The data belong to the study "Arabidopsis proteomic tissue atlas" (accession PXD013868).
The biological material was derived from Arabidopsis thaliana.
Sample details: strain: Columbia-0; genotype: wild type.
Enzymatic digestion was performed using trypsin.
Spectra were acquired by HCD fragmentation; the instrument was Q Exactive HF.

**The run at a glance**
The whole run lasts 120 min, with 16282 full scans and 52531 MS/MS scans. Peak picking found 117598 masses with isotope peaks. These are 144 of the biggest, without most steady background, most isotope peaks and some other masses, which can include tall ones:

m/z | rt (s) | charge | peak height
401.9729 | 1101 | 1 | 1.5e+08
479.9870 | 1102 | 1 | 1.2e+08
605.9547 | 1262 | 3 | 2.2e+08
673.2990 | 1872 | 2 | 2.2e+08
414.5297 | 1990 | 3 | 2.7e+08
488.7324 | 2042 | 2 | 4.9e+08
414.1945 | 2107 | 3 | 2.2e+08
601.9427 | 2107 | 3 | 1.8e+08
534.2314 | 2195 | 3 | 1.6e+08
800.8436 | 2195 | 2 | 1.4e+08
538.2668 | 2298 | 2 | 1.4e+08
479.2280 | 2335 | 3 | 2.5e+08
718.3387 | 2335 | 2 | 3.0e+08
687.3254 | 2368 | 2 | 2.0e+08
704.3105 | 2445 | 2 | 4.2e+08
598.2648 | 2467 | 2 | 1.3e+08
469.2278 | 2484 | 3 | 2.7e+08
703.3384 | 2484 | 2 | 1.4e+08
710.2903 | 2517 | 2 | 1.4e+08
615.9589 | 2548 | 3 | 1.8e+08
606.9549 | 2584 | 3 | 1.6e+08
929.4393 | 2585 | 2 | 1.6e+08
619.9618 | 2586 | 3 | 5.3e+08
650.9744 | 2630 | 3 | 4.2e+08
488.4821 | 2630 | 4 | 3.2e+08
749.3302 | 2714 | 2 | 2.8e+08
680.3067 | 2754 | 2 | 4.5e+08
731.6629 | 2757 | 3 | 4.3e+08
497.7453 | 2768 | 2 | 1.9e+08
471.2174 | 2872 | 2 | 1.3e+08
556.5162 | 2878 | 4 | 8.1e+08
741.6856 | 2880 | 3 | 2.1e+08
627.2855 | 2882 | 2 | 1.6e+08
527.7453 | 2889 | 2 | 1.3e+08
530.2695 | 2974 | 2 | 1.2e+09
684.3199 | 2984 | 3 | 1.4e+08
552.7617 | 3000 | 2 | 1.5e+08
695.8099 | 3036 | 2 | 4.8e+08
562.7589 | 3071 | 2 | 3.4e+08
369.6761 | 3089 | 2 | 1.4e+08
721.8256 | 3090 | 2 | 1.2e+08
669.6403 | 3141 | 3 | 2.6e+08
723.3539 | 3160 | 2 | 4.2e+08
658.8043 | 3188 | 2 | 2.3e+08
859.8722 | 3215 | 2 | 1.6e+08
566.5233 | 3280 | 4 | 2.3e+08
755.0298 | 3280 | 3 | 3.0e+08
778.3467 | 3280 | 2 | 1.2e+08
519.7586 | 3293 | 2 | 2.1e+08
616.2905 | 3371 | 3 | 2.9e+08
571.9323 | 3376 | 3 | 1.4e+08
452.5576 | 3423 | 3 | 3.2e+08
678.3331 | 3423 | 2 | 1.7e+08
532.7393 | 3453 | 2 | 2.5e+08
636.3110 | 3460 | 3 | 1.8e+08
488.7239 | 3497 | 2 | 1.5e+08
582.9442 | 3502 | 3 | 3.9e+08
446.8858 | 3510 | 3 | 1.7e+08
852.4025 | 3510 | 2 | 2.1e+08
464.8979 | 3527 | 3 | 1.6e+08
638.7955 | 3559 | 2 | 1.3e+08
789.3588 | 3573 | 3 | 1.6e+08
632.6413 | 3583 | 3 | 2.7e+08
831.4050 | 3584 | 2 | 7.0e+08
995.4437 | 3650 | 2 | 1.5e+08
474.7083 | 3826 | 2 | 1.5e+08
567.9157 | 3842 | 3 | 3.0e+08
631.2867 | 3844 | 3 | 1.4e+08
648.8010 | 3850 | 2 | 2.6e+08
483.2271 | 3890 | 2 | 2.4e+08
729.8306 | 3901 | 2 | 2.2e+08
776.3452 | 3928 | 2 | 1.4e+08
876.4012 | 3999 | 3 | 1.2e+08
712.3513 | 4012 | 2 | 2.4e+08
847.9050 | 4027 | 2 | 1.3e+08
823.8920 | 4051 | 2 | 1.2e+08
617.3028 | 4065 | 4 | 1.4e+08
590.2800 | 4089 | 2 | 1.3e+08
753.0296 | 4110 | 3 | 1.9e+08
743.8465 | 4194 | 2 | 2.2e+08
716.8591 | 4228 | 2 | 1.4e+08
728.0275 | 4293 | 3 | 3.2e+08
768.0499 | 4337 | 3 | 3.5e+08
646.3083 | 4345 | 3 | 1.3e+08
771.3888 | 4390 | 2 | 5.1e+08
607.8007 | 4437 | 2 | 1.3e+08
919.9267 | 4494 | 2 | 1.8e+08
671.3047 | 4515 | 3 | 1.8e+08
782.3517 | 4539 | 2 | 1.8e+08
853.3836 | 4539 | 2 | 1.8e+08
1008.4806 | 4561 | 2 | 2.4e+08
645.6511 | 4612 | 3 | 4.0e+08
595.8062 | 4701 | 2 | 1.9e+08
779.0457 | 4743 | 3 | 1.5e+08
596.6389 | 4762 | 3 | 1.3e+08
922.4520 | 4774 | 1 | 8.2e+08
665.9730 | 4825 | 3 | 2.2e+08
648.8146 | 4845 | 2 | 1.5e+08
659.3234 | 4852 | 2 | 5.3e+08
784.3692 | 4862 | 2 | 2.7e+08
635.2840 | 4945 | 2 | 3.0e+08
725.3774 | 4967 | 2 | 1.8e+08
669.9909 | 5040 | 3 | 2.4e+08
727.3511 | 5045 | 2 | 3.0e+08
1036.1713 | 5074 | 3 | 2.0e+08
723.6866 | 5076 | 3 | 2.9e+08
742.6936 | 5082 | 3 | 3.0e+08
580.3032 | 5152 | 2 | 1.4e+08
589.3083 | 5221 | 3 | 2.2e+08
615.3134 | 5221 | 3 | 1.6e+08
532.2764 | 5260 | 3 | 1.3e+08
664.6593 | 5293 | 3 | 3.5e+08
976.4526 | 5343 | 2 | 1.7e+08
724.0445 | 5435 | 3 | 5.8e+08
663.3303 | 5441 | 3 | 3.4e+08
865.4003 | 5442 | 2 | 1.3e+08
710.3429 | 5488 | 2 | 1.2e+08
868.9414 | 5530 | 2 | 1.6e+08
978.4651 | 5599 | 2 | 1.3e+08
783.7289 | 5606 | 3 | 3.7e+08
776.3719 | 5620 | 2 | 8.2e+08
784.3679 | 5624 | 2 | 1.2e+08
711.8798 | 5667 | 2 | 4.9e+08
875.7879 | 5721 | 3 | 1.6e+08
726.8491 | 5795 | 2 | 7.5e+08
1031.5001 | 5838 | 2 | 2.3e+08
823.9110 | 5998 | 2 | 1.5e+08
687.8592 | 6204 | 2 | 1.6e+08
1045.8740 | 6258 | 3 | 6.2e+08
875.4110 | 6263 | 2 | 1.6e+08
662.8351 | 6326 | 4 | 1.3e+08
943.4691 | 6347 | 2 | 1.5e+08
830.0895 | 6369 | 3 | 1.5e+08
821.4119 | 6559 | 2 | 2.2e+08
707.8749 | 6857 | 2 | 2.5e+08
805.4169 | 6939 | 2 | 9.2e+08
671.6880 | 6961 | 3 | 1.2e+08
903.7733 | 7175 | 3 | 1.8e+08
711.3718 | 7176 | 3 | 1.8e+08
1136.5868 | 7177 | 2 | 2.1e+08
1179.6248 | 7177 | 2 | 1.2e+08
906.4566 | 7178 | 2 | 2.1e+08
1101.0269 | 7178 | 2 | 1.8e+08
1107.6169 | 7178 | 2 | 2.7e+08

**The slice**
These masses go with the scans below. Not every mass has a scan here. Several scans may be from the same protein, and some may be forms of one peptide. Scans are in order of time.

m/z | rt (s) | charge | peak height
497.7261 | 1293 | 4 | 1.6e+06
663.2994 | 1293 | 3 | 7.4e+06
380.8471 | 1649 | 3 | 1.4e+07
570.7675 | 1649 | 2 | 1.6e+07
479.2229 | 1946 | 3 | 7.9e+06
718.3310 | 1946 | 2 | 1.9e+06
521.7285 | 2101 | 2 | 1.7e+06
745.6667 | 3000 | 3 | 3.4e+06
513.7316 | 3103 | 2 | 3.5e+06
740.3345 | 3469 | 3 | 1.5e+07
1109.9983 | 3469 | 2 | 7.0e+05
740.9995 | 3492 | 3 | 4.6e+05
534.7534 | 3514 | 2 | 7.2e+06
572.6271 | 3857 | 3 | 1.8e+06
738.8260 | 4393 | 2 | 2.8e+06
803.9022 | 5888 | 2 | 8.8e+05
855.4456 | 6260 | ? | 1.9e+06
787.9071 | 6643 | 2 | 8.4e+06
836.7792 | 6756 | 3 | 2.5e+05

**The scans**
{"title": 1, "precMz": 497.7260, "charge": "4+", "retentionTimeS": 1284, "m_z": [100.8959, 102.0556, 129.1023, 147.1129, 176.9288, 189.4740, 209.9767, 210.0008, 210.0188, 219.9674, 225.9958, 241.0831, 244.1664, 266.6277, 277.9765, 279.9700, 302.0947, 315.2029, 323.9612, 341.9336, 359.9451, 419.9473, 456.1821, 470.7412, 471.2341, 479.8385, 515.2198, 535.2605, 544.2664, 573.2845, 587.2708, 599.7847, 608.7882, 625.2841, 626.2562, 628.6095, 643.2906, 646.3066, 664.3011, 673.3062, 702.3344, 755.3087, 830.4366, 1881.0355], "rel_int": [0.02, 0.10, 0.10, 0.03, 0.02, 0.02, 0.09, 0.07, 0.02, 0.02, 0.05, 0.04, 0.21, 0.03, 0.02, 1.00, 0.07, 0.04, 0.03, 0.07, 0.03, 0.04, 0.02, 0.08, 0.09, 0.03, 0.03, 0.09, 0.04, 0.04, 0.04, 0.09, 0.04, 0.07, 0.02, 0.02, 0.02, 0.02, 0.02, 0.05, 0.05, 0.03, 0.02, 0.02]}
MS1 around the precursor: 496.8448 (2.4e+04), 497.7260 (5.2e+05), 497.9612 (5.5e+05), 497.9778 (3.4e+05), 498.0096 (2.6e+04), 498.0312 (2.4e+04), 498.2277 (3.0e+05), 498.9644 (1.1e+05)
What each peak is: 147.1129 (y1+), 244.1664 (y2+), 315.2029 (y3+), 573.2845 (y5+), 702.3344 (y6+), 830.4366 (y7+), 544.2664 (y9++), 608.7882 (y10++), 673.3062 (y11++), 625.2841 (y15+++), 515.2198 (b4+), 643.2906 (b5+), 129.1023 (y1-H2O+), 470.7412 (y8-H2O++), 471.2341 (y8-NH3++), 535.2605 (y9-H2O++), 599.7847 (y10-H2O++), 664.3011 (y11-H2O++), 626.2562 (b5-NH3+), 755.3087 (b6-NH3+), 102.0556 (imm. E)
Sequences that fit:
#1 NDREQEEEQKEEEAPK (99%)
Protein: DEAD-box ATP-dependent RNA helicase 16 (RH16, Q9SW44)

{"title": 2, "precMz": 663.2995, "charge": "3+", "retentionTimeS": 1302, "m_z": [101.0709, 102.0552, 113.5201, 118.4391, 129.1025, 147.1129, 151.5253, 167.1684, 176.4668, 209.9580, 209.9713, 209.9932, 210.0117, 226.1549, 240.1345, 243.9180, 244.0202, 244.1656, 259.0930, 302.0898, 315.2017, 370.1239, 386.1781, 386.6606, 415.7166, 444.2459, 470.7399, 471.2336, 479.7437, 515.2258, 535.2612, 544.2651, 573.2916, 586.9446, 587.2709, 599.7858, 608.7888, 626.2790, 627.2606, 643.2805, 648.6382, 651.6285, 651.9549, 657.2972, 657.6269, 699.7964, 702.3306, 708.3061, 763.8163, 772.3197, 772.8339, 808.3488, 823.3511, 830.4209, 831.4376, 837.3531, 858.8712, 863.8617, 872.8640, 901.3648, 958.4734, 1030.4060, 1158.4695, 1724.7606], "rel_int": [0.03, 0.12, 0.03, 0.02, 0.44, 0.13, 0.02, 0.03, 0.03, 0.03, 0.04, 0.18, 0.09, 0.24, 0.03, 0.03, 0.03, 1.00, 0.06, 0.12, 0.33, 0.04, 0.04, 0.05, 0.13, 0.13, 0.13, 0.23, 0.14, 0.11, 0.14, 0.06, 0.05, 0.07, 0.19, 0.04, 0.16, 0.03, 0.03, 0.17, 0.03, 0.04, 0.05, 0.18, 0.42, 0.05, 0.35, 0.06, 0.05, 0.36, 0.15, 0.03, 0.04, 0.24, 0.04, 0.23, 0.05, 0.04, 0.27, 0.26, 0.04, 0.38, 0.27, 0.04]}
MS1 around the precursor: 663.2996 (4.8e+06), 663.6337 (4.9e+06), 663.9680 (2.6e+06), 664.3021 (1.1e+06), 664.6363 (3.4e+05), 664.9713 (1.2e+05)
The same neutral mass as scan 1, at another charge and at about the same time. The peaks in common include that scan's y1+, y2+, y3+, y5+, y6+, y7+, y9++ and y10++.
What each peak is: 147.1129 (y1+), 244.1656 (y2+), 315.2017 (y3+), 444.2459 (y4+), 573.2916 (y5+), 702.3306 (y6+), 830.4209 (y7+), 415.7166 (y7++), 958.4734 (y8+), 479.7437 (y8++), 544.2651 (y9++), 608.7888 (y10++), 586.9446 (y14+++), 386.1781 (b3+), 515.2258 (b4+), 643.2805 (b5+), 772.3197 (b6+), 386.6606 (b6++), 901.3648 (b7+), 1030.4060 (b8+), 1158.4695 (b9+), 708.3061 (b11++), 772.8339 (b12++), 837.3531 (b13++), 872.8640 (b14++), 129.1025 (y1-H2O+), 226.1549 (y2-H2O+), 470.7399 (y8-H2O++), 471.2336 (y8-NH3++), 535.2612 (y9-H2O++), 599.7858 (y10-H2O++), 699.7964 (b11-NH3++), 763.8163 (b12-H2O++), 863.8617 (b14-H2O++), 657.2972 (prec-H2O+++), 657.6269 (prec-NH3+++), 259.0930 (int(EE)), 101.0709 (imm. Q), 102.0552 (imm. E)
Sequences that fit:
#1 NDREQEEEQKEEEAPK (99%)
Protein: DEAD-box ATP-dependent RNA helicase 16 (RH16, Q9SW44)

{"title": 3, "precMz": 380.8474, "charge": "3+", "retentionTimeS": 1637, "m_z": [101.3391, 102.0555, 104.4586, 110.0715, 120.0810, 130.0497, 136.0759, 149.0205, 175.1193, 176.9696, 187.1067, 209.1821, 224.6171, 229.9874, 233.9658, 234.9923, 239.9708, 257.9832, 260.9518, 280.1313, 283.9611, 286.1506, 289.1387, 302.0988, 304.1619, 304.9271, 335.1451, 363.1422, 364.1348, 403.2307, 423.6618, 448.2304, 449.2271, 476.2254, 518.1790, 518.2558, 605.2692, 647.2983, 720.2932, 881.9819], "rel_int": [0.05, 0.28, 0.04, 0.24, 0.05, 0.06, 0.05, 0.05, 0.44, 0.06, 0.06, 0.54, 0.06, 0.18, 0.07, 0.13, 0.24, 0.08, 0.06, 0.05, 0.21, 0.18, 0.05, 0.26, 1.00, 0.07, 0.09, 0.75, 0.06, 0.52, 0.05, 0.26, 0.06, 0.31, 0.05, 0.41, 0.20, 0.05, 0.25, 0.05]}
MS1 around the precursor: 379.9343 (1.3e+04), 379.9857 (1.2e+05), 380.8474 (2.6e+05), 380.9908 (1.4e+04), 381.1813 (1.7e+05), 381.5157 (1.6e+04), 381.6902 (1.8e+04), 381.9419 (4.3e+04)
What each peak is: 175.1193 (y1+), 304.1619 (y2+), 403.2307 (y3+), 518.2558 (y4+), 647.2983 (y5+), 449.2271 (y7++), 286.1506 (y2-H2O+), 363.1422 (b3-H2O+), 476.2254 (b4-H2O+), 605.2692 (b5-H2O+), 720.2932 (b6-H2O+), 102.0555 (a1+), 110.0715 (imm. H)
Sequences that fit:
#1 ENHIEDVER (99%)
Protein: PROP1-like PPR domain-containing protein (At1g19520, A0A654ECT9)

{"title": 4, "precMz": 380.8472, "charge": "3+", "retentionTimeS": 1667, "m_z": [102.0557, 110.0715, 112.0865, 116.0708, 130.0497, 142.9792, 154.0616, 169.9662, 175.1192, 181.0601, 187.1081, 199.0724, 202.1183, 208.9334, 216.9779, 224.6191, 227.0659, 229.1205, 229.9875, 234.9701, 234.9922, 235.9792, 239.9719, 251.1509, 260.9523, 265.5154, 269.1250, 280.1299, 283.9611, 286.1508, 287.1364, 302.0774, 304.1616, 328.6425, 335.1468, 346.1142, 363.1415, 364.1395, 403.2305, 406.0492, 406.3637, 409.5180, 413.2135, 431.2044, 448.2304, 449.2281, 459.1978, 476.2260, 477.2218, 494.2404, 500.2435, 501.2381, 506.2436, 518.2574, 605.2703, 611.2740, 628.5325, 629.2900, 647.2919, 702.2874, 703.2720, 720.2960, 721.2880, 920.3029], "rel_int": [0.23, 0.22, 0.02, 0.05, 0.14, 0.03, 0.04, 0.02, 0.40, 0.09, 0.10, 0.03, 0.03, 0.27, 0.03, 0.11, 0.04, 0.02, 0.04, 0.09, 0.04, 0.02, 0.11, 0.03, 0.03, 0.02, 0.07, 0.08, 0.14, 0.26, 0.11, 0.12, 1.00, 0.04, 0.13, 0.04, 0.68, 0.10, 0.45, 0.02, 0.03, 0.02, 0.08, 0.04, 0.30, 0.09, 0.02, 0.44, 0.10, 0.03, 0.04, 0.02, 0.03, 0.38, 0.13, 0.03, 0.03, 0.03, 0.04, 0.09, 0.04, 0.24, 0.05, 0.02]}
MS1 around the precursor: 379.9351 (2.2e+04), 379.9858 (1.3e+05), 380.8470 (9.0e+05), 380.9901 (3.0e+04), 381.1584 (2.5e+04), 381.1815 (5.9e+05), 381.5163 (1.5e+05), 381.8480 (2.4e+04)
The same precursor as scan 3. The peaks in common include that scan's y1+, y2+, y3+, y4+, y5+ and y7++.
What each peak is: 175.1192 (y1+), 304.1616 (y2+), 403.2305 (y3+), 202.1183 (y3++), 518.2574 (y4+), 647.2919 (y5+), 449.2281 (y7++), 506.2436 (y8++), 494.2404 (b4+), 286.1508 (y2-H2O+), 287.1364 (y2-NH3+), 500.2435 (y4-H2O+), 501.2381 (y4-NH3+), 629.2900 (y5-H2O+), 227.0659 (b2-NH3+), 363.1415 (b3-H2O+), 476.2260 (b4-H2O+), 605.2703 (b5-H2O+), 720.2960 (b6-H2O+), 721.2880 (b6-NH3+), 102.0557 (a1+), 229.1205 (int(VE)), 251.1509 (int(HI)), 110.0715 (imm. H), 112.0865 (imm. R-NH3)
Sequences that fit:
#1 ENHIEDVER (99%)
Protein: PROP1-like PPR domain-containing protein (At1g19520, A0A654ECT9)

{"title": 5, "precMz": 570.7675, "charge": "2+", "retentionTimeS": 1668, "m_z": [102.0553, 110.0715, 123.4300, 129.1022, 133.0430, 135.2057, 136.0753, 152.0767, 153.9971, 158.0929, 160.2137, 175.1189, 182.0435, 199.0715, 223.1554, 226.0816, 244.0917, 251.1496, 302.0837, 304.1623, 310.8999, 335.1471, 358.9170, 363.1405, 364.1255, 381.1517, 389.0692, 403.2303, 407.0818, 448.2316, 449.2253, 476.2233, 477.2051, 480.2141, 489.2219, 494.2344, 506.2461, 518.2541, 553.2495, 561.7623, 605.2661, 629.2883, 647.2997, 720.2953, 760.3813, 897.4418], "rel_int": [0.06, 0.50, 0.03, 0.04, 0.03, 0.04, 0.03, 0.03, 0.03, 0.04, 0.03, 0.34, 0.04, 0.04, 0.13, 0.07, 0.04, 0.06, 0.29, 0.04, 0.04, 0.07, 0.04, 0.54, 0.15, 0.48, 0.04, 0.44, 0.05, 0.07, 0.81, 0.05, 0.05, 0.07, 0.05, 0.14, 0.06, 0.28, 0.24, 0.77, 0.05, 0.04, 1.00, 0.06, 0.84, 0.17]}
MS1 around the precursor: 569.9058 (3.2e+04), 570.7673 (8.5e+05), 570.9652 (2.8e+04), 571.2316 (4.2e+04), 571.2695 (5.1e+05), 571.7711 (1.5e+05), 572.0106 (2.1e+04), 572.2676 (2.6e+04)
Same neutral mass as scan 3, in a different charge state. The peaks in common include scan 3's y1+, y2+, y3+, y4+, y5+ and y7++.
What each peak is: 175.1189 (y1+), 304.1623 (y2+), 403.2303 (y3+), 518.2541 (y4+), 647.2997 (y5+), 760.3813 (y6+), 897.4418 (y7+), 449.2253 (y7++), 506.2461 (y8++), 244.0917 (b2+), 381.1517 (b3+), 494.2344 (b4+), 158.0929 (y1-NH3+), 629.2883 (y5-H2O+), 226.0816 (b2-H2O+), 363.1405 (b3-H2O+), 364.1255 (b3-NH3+), 476.2233 (b4-H2O+), 477.2051 (b4-NH3+), 605.2661 (b5-H2O+), 720.2953 (b6-H2O+), 102.0553 (a1+), 561.7623 (prec-H2O++), 223.1554 (int(HI-CO)), 251.1496 (int(HI)), 110.0715 (imm. H)
Sequences that fit:
#1 ENHIEDVER (99%)
Protein: PROP1-like PPR domain-containing protein (At1g19520, A0A654ECT9)

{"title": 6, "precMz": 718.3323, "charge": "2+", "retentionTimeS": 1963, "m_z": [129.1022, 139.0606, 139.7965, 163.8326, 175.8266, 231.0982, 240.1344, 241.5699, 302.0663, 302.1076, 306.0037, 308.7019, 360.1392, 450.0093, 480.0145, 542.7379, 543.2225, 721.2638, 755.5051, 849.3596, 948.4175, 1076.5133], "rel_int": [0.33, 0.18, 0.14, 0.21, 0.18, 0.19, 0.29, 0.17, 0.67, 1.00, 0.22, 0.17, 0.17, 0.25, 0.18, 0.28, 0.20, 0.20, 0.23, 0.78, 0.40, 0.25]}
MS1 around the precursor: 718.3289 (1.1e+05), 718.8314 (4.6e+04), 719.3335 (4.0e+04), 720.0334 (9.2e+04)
What each peak is: 849.3596 (y7+), 948.4175 (y8+), 1076.5133 (y9+), 231.0982 (b2+), 360.1392 (b3+)
Sequences that fit:
#1 TEEKVDEDDLSR (90%)
Protein: ESCRT-related protein CHMP1B (CHMP1B, Q9SSM4)

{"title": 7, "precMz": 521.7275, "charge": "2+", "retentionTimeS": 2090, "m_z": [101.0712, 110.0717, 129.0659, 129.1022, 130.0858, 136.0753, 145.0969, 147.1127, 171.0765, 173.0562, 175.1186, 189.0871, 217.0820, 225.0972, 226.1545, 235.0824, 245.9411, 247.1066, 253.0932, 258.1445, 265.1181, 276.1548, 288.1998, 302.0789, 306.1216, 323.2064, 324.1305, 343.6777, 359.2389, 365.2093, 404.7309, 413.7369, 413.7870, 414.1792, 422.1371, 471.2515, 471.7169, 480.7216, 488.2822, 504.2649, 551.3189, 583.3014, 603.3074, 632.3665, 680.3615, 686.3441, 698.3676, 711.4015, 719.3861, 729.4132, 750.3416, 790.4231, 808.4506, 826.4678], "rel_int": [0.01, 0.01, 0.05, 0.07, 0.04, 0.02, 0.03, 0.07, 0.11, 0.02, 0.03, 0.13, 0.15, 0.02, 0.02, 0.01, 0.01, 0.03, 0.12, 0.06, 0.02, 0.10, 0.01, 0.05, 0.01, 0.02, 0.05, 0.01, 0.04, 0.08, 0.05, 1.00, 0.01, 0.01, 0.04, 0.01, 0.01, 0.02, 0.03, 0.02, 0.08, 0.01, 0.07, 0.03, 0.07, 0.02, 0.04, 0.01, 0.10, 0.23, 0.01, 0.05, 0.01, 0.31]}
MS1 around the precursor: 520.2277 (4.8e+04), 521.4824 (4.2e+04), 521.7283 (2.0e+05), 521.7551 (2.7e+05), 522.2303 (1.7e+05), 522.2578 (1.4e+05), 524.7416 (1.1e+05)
What each peak is: 175.1186 (y1+), 288.1998 (y2+), 359.2389 (y3+), 488.2822 (y4+), 603.3074 (y5+), 750.3416 (y6+), 471.2515 (y4-NH3+), 686.3441 (y6-CH4SO+), 422.1371 (b3-H2O+), 265.1181 (a2+), 136.0753 (imm. Y)
Sequences that fit:
#1 EYM[Oxidation]DEALR (90%)
Protein: Hexokinase-4 (At3g20040, Q56XE8)

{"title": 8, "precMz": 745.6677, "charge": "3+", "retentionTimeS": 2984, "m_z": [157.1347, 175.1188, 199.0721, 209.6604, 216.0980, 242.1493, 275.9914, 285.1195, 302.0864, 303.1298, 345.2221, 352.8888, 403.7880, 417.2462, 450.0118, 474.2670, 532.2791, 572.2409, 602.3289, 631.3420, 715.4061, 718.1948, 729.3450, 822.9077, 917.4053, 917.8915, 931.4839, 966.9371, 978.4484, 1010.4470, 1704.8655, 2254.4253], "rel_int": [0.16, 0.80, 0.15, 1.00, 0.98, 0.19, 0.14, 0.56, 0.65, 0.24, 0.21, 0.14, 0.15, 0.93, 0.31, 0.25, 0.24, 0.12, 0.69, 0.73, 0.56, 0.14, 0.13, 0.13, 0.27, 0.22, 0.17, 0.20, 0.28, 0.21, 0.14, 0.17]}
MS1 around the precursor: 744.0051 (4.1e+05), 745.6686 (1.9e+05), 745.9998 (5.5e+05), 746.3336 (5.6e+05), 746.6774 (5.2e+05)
What each peak is: 175.1188 (y1+), 345.2221 (y3+), 474.2670 (y4+), 602.3289 (y5+), 715.4061 (y6+), 931.4839 (y8+), 917.4053 (y16++), 966.9371 (y17++), 1010.4470 (y18++), 216.0980 (b2+), 303.1298 (b3+), 978.4484 (y18-CH4SO++), 199.0721 (b2-NH3+), 285.1195 (b3-H2O+), 242.1493 (int(LQ))
Sequences that fit:
#1 TNSVSAM[Oxidation]HEDDTSELQEVAR (90%)
Protein: Hexokinase-4 (At3g20040, Q56XE8)

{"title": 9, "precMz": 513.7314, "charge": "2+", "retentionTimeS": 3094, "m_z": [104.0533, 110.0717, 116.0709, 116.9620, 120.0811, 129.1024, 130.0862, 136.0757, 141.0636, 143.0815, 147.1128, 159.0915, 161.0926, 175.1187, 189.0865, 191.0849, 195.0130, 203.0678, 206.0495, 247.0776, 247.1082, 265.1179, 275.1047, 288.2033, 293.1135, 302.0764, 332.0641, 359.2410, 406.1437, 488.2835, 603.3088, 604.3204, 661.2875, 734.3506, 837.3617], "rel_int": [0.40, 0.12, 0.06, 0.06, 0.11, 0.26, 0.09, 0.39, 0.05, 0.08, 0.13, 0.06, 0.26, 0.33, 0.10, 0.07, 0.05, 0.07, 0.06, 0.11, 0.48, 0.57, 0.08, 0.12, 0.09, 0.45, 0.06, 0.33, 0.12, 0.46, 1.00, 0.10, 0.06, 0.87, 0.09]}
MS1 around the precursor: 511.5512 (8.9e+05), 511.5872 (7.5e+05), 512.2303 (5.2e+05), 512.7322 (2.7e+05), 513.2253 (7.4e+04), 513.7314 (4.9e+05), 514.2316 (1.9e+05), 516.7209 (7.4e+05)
Against scan 7, the neutral mass is about 15.99 Da lighter. The peaks in common include that scan's y1+, y2+, y3+, y4+ and y5+. Shifted by that mass: scan 7's y6+ to 734.3506.
What each peak is: 175.1187 (y1+), 288.2033 (y2+), 359.2410 (y3+), 488.2835 (y4+), 603.3088 (y5+), 734.3506 (y6+), 293.1135 (b2+), 275.1047 (b2-H2O+), 406.1437 (b3-H2O+), 265.1179 (a2+), 104.0533 (imm. M), 136.0757 (imm. Y)
Sequences that fit:
#1 EYMDEALR (99%)
Protein: Hexokinase-4 (At3g20040, Q56XE8)

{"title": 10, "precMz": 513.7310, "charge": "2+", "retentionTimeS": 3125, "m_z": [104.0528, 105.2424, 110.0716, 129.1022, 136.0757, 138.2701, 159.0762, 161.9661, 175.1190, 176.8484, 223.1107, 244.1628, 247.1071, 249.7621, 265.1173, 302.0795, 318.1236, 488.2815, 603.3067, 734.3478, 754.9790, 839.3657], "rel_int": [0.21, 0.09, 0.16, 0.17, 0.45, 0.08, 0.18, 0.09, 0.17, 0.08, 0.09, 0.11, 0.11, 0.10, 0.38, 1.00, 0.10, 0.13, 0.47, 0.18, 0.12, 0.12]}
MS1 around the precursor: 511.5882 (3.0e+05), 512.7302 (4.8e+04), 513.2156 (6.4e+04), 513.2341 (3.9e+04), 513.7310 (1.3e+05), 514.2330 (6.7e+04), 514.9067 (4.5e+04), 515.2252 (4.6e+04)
The same precursor as scan 9. Recurring here: that scan's y1+, y4+, y5+ and y6+.
What each peak is: 175.1190 (y1+), 488.2815 (y4+), 603.3067 (y5+), 734.3478 (y6+), 265.1173 (a2+), 104.0528 (imm. M), 136.0757 (imm. Y)
Sequences that fit:
#1 EYMDEALR (99%)
Protein: Hexokinase-4 (At3g20040, Q56XE8)

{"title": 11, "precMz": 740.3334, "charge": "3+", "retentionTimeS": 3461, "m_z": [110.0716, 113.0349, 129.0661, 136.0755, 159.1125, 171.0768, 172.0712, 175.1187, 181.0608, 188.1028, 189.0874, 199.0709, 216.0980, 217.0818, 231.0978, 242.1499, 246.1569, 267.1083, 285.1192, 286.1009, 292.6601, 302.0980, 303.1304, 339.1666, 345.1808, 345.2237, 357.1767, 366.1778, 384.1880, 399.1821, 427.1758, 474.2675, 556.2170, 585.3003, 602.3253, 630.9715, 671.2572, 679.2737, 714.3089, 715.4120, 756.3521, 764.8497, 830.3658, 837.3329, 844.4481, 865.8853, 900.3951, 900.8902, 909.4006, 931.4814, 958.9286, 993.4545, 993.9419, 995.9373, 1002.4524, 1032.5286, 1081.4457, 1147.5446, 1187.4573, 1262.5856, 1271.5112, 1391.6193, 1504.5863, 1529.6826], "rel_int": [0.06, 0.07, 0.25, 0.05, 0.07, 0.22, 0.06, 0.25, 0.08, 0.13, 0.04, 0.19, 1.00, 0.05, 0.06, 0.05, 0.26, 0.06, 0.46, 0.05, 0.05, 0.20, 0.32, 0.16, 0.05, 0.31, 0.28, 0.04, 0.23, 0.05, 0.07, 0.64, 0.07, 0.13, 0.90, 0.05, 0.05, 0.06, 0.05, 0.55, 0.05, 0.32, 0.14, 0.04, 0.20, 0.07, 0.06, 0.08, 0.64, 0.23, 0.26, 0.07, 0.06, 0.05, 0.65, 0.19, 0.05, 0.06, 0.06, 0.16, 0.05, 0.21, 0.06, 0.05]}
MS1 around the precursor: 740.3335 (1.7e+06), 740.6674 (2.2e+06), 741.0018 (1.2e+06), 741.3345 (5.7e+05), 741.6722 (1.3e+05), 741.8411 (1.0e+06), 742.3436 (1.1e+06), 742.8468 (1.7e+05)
Relative to scan 8, this peptide measures about 16.00 Da lighter. The peaks in common include scan 8's b2+, b3+, y1+, y3+, y4+, y5+, y6+ and y8+. Moved by the same mass, divided by the ion's charge: that scan's y16++ to 909.4006, y17++ to 958.9286, y18++ to 1002.4524.
What each peak is: 175.1187 (y1+), 246.1569 (y2+), 345.2237 (y3+), 474.2675 (y4+), 602.3253 (y5+), 715.4120 (y6+), 844.4481 (y7+), 931.4814 (y8+), 1032.5286 (y9+), 1147.5446 (y10+), 1262.5856 (y11+), 1391.6193 (y12+), 764.8497 (y13++), 830.3658 (y14++), 865.8853 (y15++), 909.4006 (y16++), 958.9286 (y17++), 1002.4524 (y18++), 216.0980 (b2+), 303.1304 (b3+), 1187.4573 (b11+), 1504.5863 (b14+), 585.3003 (y5-NH3+), 292.6601 (y5-H2O++), 900.3951 (y16-H2O++), 900.8902 (y16-NH3++), 993.4545 (y18-H2O++), 993.9419 (y18-NH3++), 199.0709 (b2-NH3+), 285.1192 (b3-H2O+), 286.1009 (b3-NH3+), 384.1880 (b4-H2O+), 679.2737 (b13-H2O++), 188.1028 (a2+), 171.0768 (int(TS-H2O)), 189.0874 (int(TS)), 217.0818 (int(DT)), 242.1499 (int(LQ)), 267.1083 (int(HE)), 339.1666 (int(QEV-H2O)), 357.1767 (int(QEV)), 427.1758 (int(SAMH)), 110.0716 (imm. H)
Sequences that fit:
#1 TNSVSAMHEDDTSELQEVAR (99%)
Protein: Hexokinase-4 (At3g20040, Q56XE8)

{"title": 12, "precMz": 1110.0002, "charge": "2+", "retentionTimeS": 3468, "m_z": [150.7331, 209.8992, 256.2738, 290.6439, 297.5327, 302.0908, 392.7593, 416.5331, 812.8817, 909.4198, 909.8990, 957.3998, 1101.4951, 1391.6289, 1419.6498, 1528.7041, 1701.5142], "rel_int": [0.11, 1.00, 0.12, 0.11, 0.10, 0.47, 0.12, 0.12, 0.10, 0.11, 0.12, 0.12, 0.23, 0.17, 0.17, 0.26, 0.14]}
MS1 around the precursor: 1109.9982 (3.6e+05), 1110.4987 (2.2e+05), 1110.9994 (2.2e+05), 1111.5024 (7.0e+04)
What each peak is: 1391.6289 (y12+), 1528.7041 (y13+), 909.4198 (y16++), 957.3998 (b9+), 1101.4951 (prec-NH3++)
Sequences that fit:
#1 TNSVSAMHEDDTSELQEVAR (60%)
Protein: Hexokinase-4 (At3g20040, Q56XE8), if the peptide is right

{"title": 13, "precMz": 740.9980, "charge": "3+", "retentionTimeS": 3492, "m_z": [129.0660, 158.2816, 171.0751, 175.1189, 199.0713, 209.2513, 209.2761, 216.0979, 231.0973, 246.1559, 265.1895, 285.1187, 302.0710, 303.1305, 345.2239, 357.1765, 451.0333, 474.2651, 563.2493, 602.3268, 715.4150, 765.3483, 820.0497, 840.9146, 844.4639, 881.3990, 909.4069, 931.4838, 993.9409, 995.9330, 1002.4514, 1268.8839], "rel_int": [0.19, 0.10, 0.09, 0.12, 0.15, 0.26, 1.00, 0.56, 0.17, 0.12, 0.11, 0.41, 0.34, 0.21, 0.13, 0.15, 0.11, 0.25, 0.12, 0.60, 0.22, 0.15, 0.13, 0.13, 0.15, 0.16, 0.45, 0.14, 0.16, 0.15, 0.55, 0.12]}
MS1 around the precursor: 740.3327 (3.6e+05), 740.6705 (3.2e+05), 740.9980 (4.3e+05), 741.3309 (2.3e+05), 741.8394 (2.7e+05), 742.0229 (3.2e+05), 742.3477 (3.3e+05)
What each peak is: 175.1189 (y1+), 246.1559 (y2+), 345.2239 (y3+), 474.2651 (y4+), 602.3268 (y5+), 715.4150 (y6+), 931.4838 (y8+), 909.4069 (y16++), 1002.4514 (y18++), 216.0979 (b2+), 303.1305 (b3+), 993.9409 (y18-NH3++), 199.0713 (b2-NH3+), 285.1187 (b3-H2O+), 357.1765 (int(QEV))
Sequences that fit:
#1 TNSVSAMHEDDTSELQEVAR selected as M+2 (90%)
Protein: Hexokinase-4 (At3g20040, Q56XE8)

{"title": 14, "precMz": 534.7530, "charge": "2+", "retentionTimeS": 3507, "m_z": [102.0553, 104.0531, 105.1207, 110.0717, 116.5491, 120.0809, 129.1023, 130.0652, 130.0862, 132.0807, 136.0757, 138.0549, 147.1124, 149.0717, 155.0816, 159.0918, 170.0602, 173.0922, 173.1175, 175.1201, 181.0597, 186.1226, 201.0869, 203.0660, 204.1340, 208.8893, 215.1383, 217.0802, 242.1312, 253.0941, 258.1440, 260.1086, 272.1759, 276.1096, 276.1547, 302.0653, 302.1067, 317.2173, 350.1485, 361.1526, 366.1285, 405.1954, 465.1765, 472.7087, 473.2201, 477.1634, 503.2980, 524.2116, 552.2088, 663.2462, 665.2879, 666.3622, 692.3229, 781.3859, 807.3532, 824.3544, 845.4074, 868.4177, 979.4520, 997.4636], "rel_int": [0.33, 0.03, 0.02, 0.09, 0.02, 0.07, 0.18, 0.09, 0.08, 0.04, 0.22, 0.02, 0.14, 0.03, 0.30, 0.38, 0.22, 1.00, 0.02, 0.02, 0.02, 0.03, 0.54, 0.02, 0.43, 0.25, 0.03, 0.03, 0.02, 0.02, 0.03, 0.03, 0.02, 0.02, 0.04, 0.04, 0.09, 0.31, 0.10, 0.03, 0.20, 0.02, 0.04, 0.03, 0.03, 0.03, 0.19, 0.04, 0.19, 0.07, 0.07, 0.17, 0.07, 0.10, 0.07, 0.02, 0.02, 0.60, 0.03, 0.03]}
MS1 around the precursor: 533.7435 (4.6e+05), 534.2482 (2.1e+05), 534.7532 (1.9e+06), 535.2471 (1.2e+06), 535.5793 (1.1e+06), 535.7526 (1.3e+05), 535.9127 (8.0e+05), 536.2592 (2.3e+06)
What each peak is: 147.1124 (y1+), 204.1340 (y2+), 317.2173 (y3+), 503.2980 (y4+), 666.3622 (y5+), 781.3859 (y6+), 868.4177 (y7+), 997.4636 (y8+), 201.0869 (b2+), 129.1023 (y1-H2O+), 130.0862 (y1-NH3+), 186.1226 (y2-H2O+), 979.4520 (y8-H2O+), 173.0922 (a2+), 203.0660 (int(SD)), 217.0802 (int(ES)), 350.1485 (int(YW)), 366.1285 (int(SDY)), 465.1765 (int(DYW)), 552.2088 (int(SDYW)), 102.0553 (imm. E), 136.0757 (imm. Y), 159.0918 (imm. W)
Sequences that fit:
#1 AESDYWIGK (99%)
Protein: Probable protein phosphatase 2C 23 (PLL4, Q9ZV25)

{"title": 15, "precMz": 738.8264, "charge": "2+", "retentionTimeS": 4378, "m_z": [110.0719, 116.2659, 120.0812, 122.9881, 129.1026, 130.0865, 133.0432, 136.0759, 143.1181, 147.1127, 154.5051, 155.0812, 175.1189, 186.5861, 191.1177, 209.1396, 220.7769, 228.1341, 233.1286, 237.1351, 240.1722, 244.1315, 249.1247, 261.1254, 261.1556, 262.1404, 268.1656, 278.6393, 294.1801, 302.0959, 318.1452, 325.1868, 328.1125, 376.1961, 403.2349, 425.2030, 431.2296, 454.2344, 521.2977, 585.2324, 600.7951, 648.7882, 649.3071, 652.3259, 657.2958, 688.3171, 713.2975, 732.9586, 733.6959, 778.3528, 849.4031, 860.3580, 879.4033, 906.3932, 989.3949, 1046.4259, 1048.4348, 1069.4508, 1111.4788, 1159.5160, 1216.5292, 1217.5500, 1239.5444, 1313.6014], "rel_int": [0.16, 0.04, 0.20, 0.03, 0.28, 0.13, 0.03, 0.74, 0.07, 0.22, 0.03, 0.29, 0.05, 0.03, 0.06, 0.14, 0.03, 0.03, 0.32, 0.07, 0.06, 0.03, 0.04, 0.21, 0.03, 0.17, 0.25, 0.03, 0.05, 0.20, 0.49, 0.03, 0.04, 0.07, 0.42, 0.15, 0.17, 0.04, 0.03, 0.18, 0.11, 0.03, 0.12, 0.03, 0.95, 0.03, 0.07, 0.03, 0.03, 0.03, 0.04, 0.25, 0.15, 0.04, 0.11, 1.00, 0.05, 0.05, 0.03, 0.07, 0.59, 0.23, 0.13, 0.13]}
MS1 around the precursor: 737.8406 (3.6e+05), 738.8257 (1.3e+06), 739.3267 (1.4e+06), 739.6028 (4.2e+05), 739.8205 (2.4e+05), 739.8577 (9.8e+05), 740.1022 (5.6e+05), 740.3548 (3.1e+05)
What each peak is: 147.1127 (y1+), 262.1404 (y2+), 425.2030 (y3+), 585.2324 (y4+), 713.2975 (y5+), 860.3580 (y6+), 989.3949 (y7+), 1046.4259 (y8+), 1159.5160 (y9+), 1216.5292 (y10+), 1313.6014 (y11+), 657.2958 (y11++), 261.1254 (b2+), 318.1452 (b3+), 431.2296 (b4+), 129.1026 (y1-H2O+), 130.0865 (y1-NH3+), 244.1315 (y2-H2O+), 648.7882 (y11-NH3++), 233.1286 (a2+), 403.2349 (a4+), 155.0812 (int(PG)), 228.1341 (int(GIG)), 268.1656 (int(PGI)), 325.1868 (int(PGIG)), 120.0812 (imm. F), 133.0432 (imm. C(cam)), 136.0759 (imm. Y)
Sequences that fit:
#1 YPGIGEFQC[Carbamidomethyl]YDK (99%)
Protein: Beta-amylase 2, chloroplastic (BAM2, O65258) (or a close relative)

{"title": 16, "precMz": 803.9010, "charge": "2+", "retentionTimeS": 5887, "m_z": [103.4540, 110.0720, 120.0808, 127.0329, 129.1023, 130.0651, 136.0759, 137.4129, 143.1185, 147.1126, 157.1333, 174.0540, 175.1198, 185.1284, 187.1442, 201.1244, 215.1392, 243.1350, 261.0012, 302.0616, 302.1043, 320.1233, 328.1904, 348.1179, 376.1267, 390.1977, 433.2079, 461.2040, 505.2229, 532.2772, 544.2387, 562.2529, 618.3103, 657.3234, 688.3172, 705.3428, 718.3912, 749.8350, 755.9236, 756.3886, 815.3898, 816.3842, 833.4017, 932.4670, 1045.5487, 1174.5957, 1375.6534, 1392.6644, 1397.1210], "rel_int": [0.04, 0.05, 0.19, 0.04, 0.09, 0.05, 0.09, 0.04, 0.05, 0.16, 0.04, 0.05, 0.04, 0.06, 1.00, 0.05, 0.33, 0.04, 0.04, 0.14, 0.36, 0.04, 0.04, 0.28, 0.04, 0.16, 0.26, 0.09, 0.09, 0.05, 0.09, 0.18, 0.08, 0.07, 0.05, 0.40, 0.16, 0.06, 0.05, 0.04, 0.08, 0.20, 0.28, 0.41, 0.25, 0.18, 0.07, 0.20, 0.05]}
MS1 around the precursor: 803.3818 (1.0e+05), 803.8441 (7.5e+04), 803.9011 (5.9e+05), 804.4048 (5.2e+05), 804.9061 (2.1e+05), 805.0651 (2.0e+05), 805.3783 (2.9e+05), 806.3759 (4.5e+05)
What each peak is: 147.1126 (y1+), 390.1977 (y3+), 505.2229 (y4+), 618.3103 (y5+), 705.3428 (y6+), 833.4017 (y7+), 932.4670 (y8+), 1045.5487 (y9+), 1174.5957 (y10+), 1392.6644 (y11+), 215.1392 (b2+), 433.2079 (b3+), 562.2529 (b4+), 129.1023 (y1-H2O+), 688.3172 (y6-NH3+), 815.3898 (y7-H2O+), 544.2387 (b4-H2O+), 657.3234 (b5-H2O+), 756.3886 (b6-H2O+), 187.1442 (a2+), 201.1244 (int(SL)), 243.1350 (int(EL)), 320.1233 (int(W[Dioxidation]E-CO)), 348.1179 (int(W[Dioxidation]E)), 461.2040 (int(IW[Dioxidation]E))
Sequences that fit:
#1 TIW[Dioxidation]ELVQSLDNEK (90%)
Protein: 2-oxoadipate dioxygenase/decarboxylase (AT9943_LOCUS2270, A0A7G2DTF4)

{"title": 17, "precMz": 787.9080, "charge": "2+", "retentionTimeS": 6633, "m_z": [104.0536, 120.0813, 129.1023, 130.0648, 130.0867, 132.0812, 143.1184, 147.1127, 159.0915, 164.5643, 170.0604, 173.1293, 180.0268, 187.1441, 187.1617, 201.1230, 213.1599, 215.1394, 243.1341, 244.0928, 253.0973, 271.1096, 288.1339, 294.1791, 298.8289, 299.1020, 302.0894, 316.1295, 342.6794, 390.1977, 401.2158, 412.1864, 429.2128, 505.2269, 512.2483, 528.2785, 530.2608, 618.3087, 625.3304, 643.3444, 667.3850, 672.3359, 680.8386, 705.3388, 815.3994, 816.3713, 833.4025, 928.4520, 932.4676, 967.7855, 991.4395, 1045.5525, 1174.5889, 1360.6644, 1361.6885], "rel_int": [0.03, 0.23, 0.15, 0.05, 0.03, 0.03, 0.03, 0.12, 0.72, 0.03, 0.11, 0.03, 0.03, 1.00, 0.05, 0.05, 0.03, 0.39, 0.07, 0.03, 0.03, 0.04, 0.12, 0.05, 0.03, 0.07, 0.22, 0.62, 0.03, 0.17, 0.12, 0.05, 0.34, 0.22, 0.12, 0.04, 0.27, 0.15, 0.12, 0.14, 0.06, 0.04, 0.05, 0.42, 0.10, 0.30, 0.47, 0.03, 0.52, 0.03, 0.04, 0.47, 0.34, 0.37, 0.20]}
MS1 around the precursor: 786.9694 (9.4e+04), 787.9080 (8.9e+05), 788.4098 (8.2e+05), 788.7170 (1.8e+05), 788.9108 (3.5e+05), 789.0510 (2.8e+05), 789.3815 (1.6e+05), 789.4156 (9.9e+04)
Compared with scan 16, this peptide measures about 31.99 Da lighter. Shared peaks include scan 16's y3+, y4+, y5+, y6+, y7+, y8+, y9+ and y10+. Shifted by that mass: scan 16's b3+ to 401.2158, b4+ to 530.2608, y11+ to 1360.6644.
What each peak is: 147.1127 (y1+), 390.1977 (y3+), 505.2269 (y4+), 618.3087 (y5+), 705.3388 (y6+), 833.4025 (y7+), 932.4676 (y8+), 1045.5525 (y9+), 1174.5889 (y10+), 1360.6644 (y11+), 680.8386 (y11++), 215.1394 (b2+), 401.2158 (b3+), 530.2608 (b4+), 643.3444 (b5+), 129.1023 (y1-H2O+), 130.0867 (y1-NH3+), 815.3994 (y7-H2O+), 816.3713 (y7-NH3+), 672.3359 (y11-NH3++), 512.2483 (b4-H2O+), 625.3304 (b5-H2O+), 187.1441 (a2+), 173.1293 (int(SL-CO)), 201.1230 (int(SL)), 213.1599 (int(LV)), 243.1341 (int(EL)), 244.0928 (int(NE)), 288.1339 (int(WE-CO)), 316.1295 (int(WE)), 429.2128 (int(IWE)), 528.2785 (int(WELV)), 159.0915 (imm. W)
Sequences that fit:
#1 TIWELVQSLDNEK (99%)
Protein: 2-oxoadipate dioxygenase/decarboxylase (AT9943_LOCUS2270, A0A7G2DTF4)

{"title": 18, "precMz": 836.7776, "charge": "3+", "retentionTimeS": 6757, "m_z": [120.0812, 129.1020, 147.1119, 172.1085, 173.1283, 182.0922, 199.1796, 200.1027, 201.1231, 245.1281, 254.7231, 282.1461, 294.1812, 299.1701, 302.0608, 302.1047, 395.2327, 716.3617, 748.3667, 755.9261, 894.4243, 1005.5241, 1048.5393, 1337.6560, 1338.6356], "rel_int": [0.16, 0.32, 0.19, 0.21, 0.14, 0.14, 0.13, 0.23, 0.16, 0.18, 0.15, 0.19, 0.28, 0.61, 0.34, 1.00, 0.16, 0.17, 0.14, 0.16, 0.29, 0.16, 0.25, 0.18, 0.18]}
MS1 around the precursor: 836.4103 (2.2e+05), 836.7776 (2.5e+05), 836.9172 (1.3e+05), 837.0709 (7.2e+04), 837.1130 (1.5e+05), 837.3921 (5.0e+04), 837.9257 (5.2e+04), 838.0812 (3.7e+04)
What each peak is: 147.1119 (y1+), 294.1812 (y2+), 894.4243 (y7+), 1337.6560 (y10+), 1048.5393 (y18++), 200.1027 (b2+), 299.1701 (b3+), 129.1020 (y1-H2O+), 182.0922 (b2-H2O+), 282.1461 (b3-NH3+), 395.2327 (b4-NH3+), 172.1085 (a2+), 173.1283 (int(LS-CO)), 201.1231 (int(LS)), 120.0812 (imm. F)
Sequences that fit:
#1 QAVLSSTLGSLIWEKPTWTDFK selected as M+1 (90%)
Protein: 2-oxoadipate dioxygenase/decarboxylase (AT9943_LOCUS2270, A0A7G2DTF4)

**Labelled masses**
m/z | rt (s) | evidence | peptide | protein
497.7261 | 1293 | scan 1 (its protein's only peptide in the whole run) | NDREQEEEQKEEEAPK | RH16 (rests on one peptide)
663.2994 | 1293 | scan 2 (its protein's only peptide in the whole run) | NDREQEEEQKEEEAPK | RH16 (rests on one peptide)
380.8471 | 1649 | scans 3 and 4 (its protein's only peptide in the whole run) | ENHIEDVER | PROP1-like PPR domain-containing protein (A0A654ECT9) (rests on one peptide)
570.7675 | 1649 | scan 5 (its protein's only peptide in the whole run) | ENHIEDVER | PROP1-like PPR domain-containing protein (A0A654ECT9) (rests on one peptide)
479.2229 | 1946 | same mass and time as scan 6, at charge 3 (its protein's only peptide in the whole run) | TEEKVDEDDLSR | CHMP1B (rests on one peptide)
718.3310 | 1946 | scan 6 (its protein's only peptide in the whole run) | TEEKVDEDDLSR | CHMP1B (rests on one peptide)
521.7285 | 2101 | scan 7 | EYM[Oxidation]DEALR | At3g20040
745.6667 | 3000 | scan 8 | TNSVSAM[Oxidation]HEDDTSELQEVAR | At3g20040
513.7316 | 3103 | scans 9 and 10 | EYMDEALR | At3g20040
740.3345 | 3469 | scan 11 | TNSVSAMHEDDTSELQEVAR | At3g20040
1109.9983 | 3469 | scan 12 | TNSVSAMHEDDTSELQEVAR (uncertain) | At3g20040, if the peptide is right
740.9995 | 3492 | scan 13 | TNSVSAMHEDDTSELQEVAR selected as M+2 | At3g20040
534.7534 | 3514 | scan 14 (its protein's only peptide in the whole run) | AESDYWIGK | PLL4 (rests on one peptide)
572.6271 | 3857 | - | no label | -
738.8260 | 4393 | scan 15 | YPGIGEFQC[Carbamidomethyl]YDK | BAM2 (or a close relative)
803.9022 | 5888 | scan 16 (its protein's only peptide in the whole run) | TIW[Dioxidation]ELVQSLDNEK | 2-oxoadipate dioxygenase/decarboxylase (A0A7G2DTF4) (rests on one peptide)
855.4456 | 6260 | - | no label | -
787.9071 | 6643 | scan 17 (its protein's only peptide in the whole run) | TIWELVQSLDNEK | 2-oxoadipate dioxygenase/decarboxylase (A0A7G2DTF4) (rests on one peptide)
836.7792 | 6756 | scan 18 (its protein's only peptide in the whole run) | QAVLSSTLGSLIWEKPTWTDFK selected as M+1 | 2-oxoadipate dioxygenase/decarboxylase (A0A7G2DTF4) (rests on one peptide)

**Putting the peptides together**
- Scans 7, 8, 9, 10, 11 and 13: 2 peptides of Hexokinase-4 (At3g20040, Q56XE8). These scans cover residues 356-375 and 455-462 of its 502 residues. Scan 12 may belong here too.
- Scans 16, 17 and 18: 2 peptides of 2-oxoadipate dioxygenase/decarboxylase (AT9943_LOCUS2270, A0A7G2DTF4). These scans cover residues 352-364 and 463-484 of its 622 residues.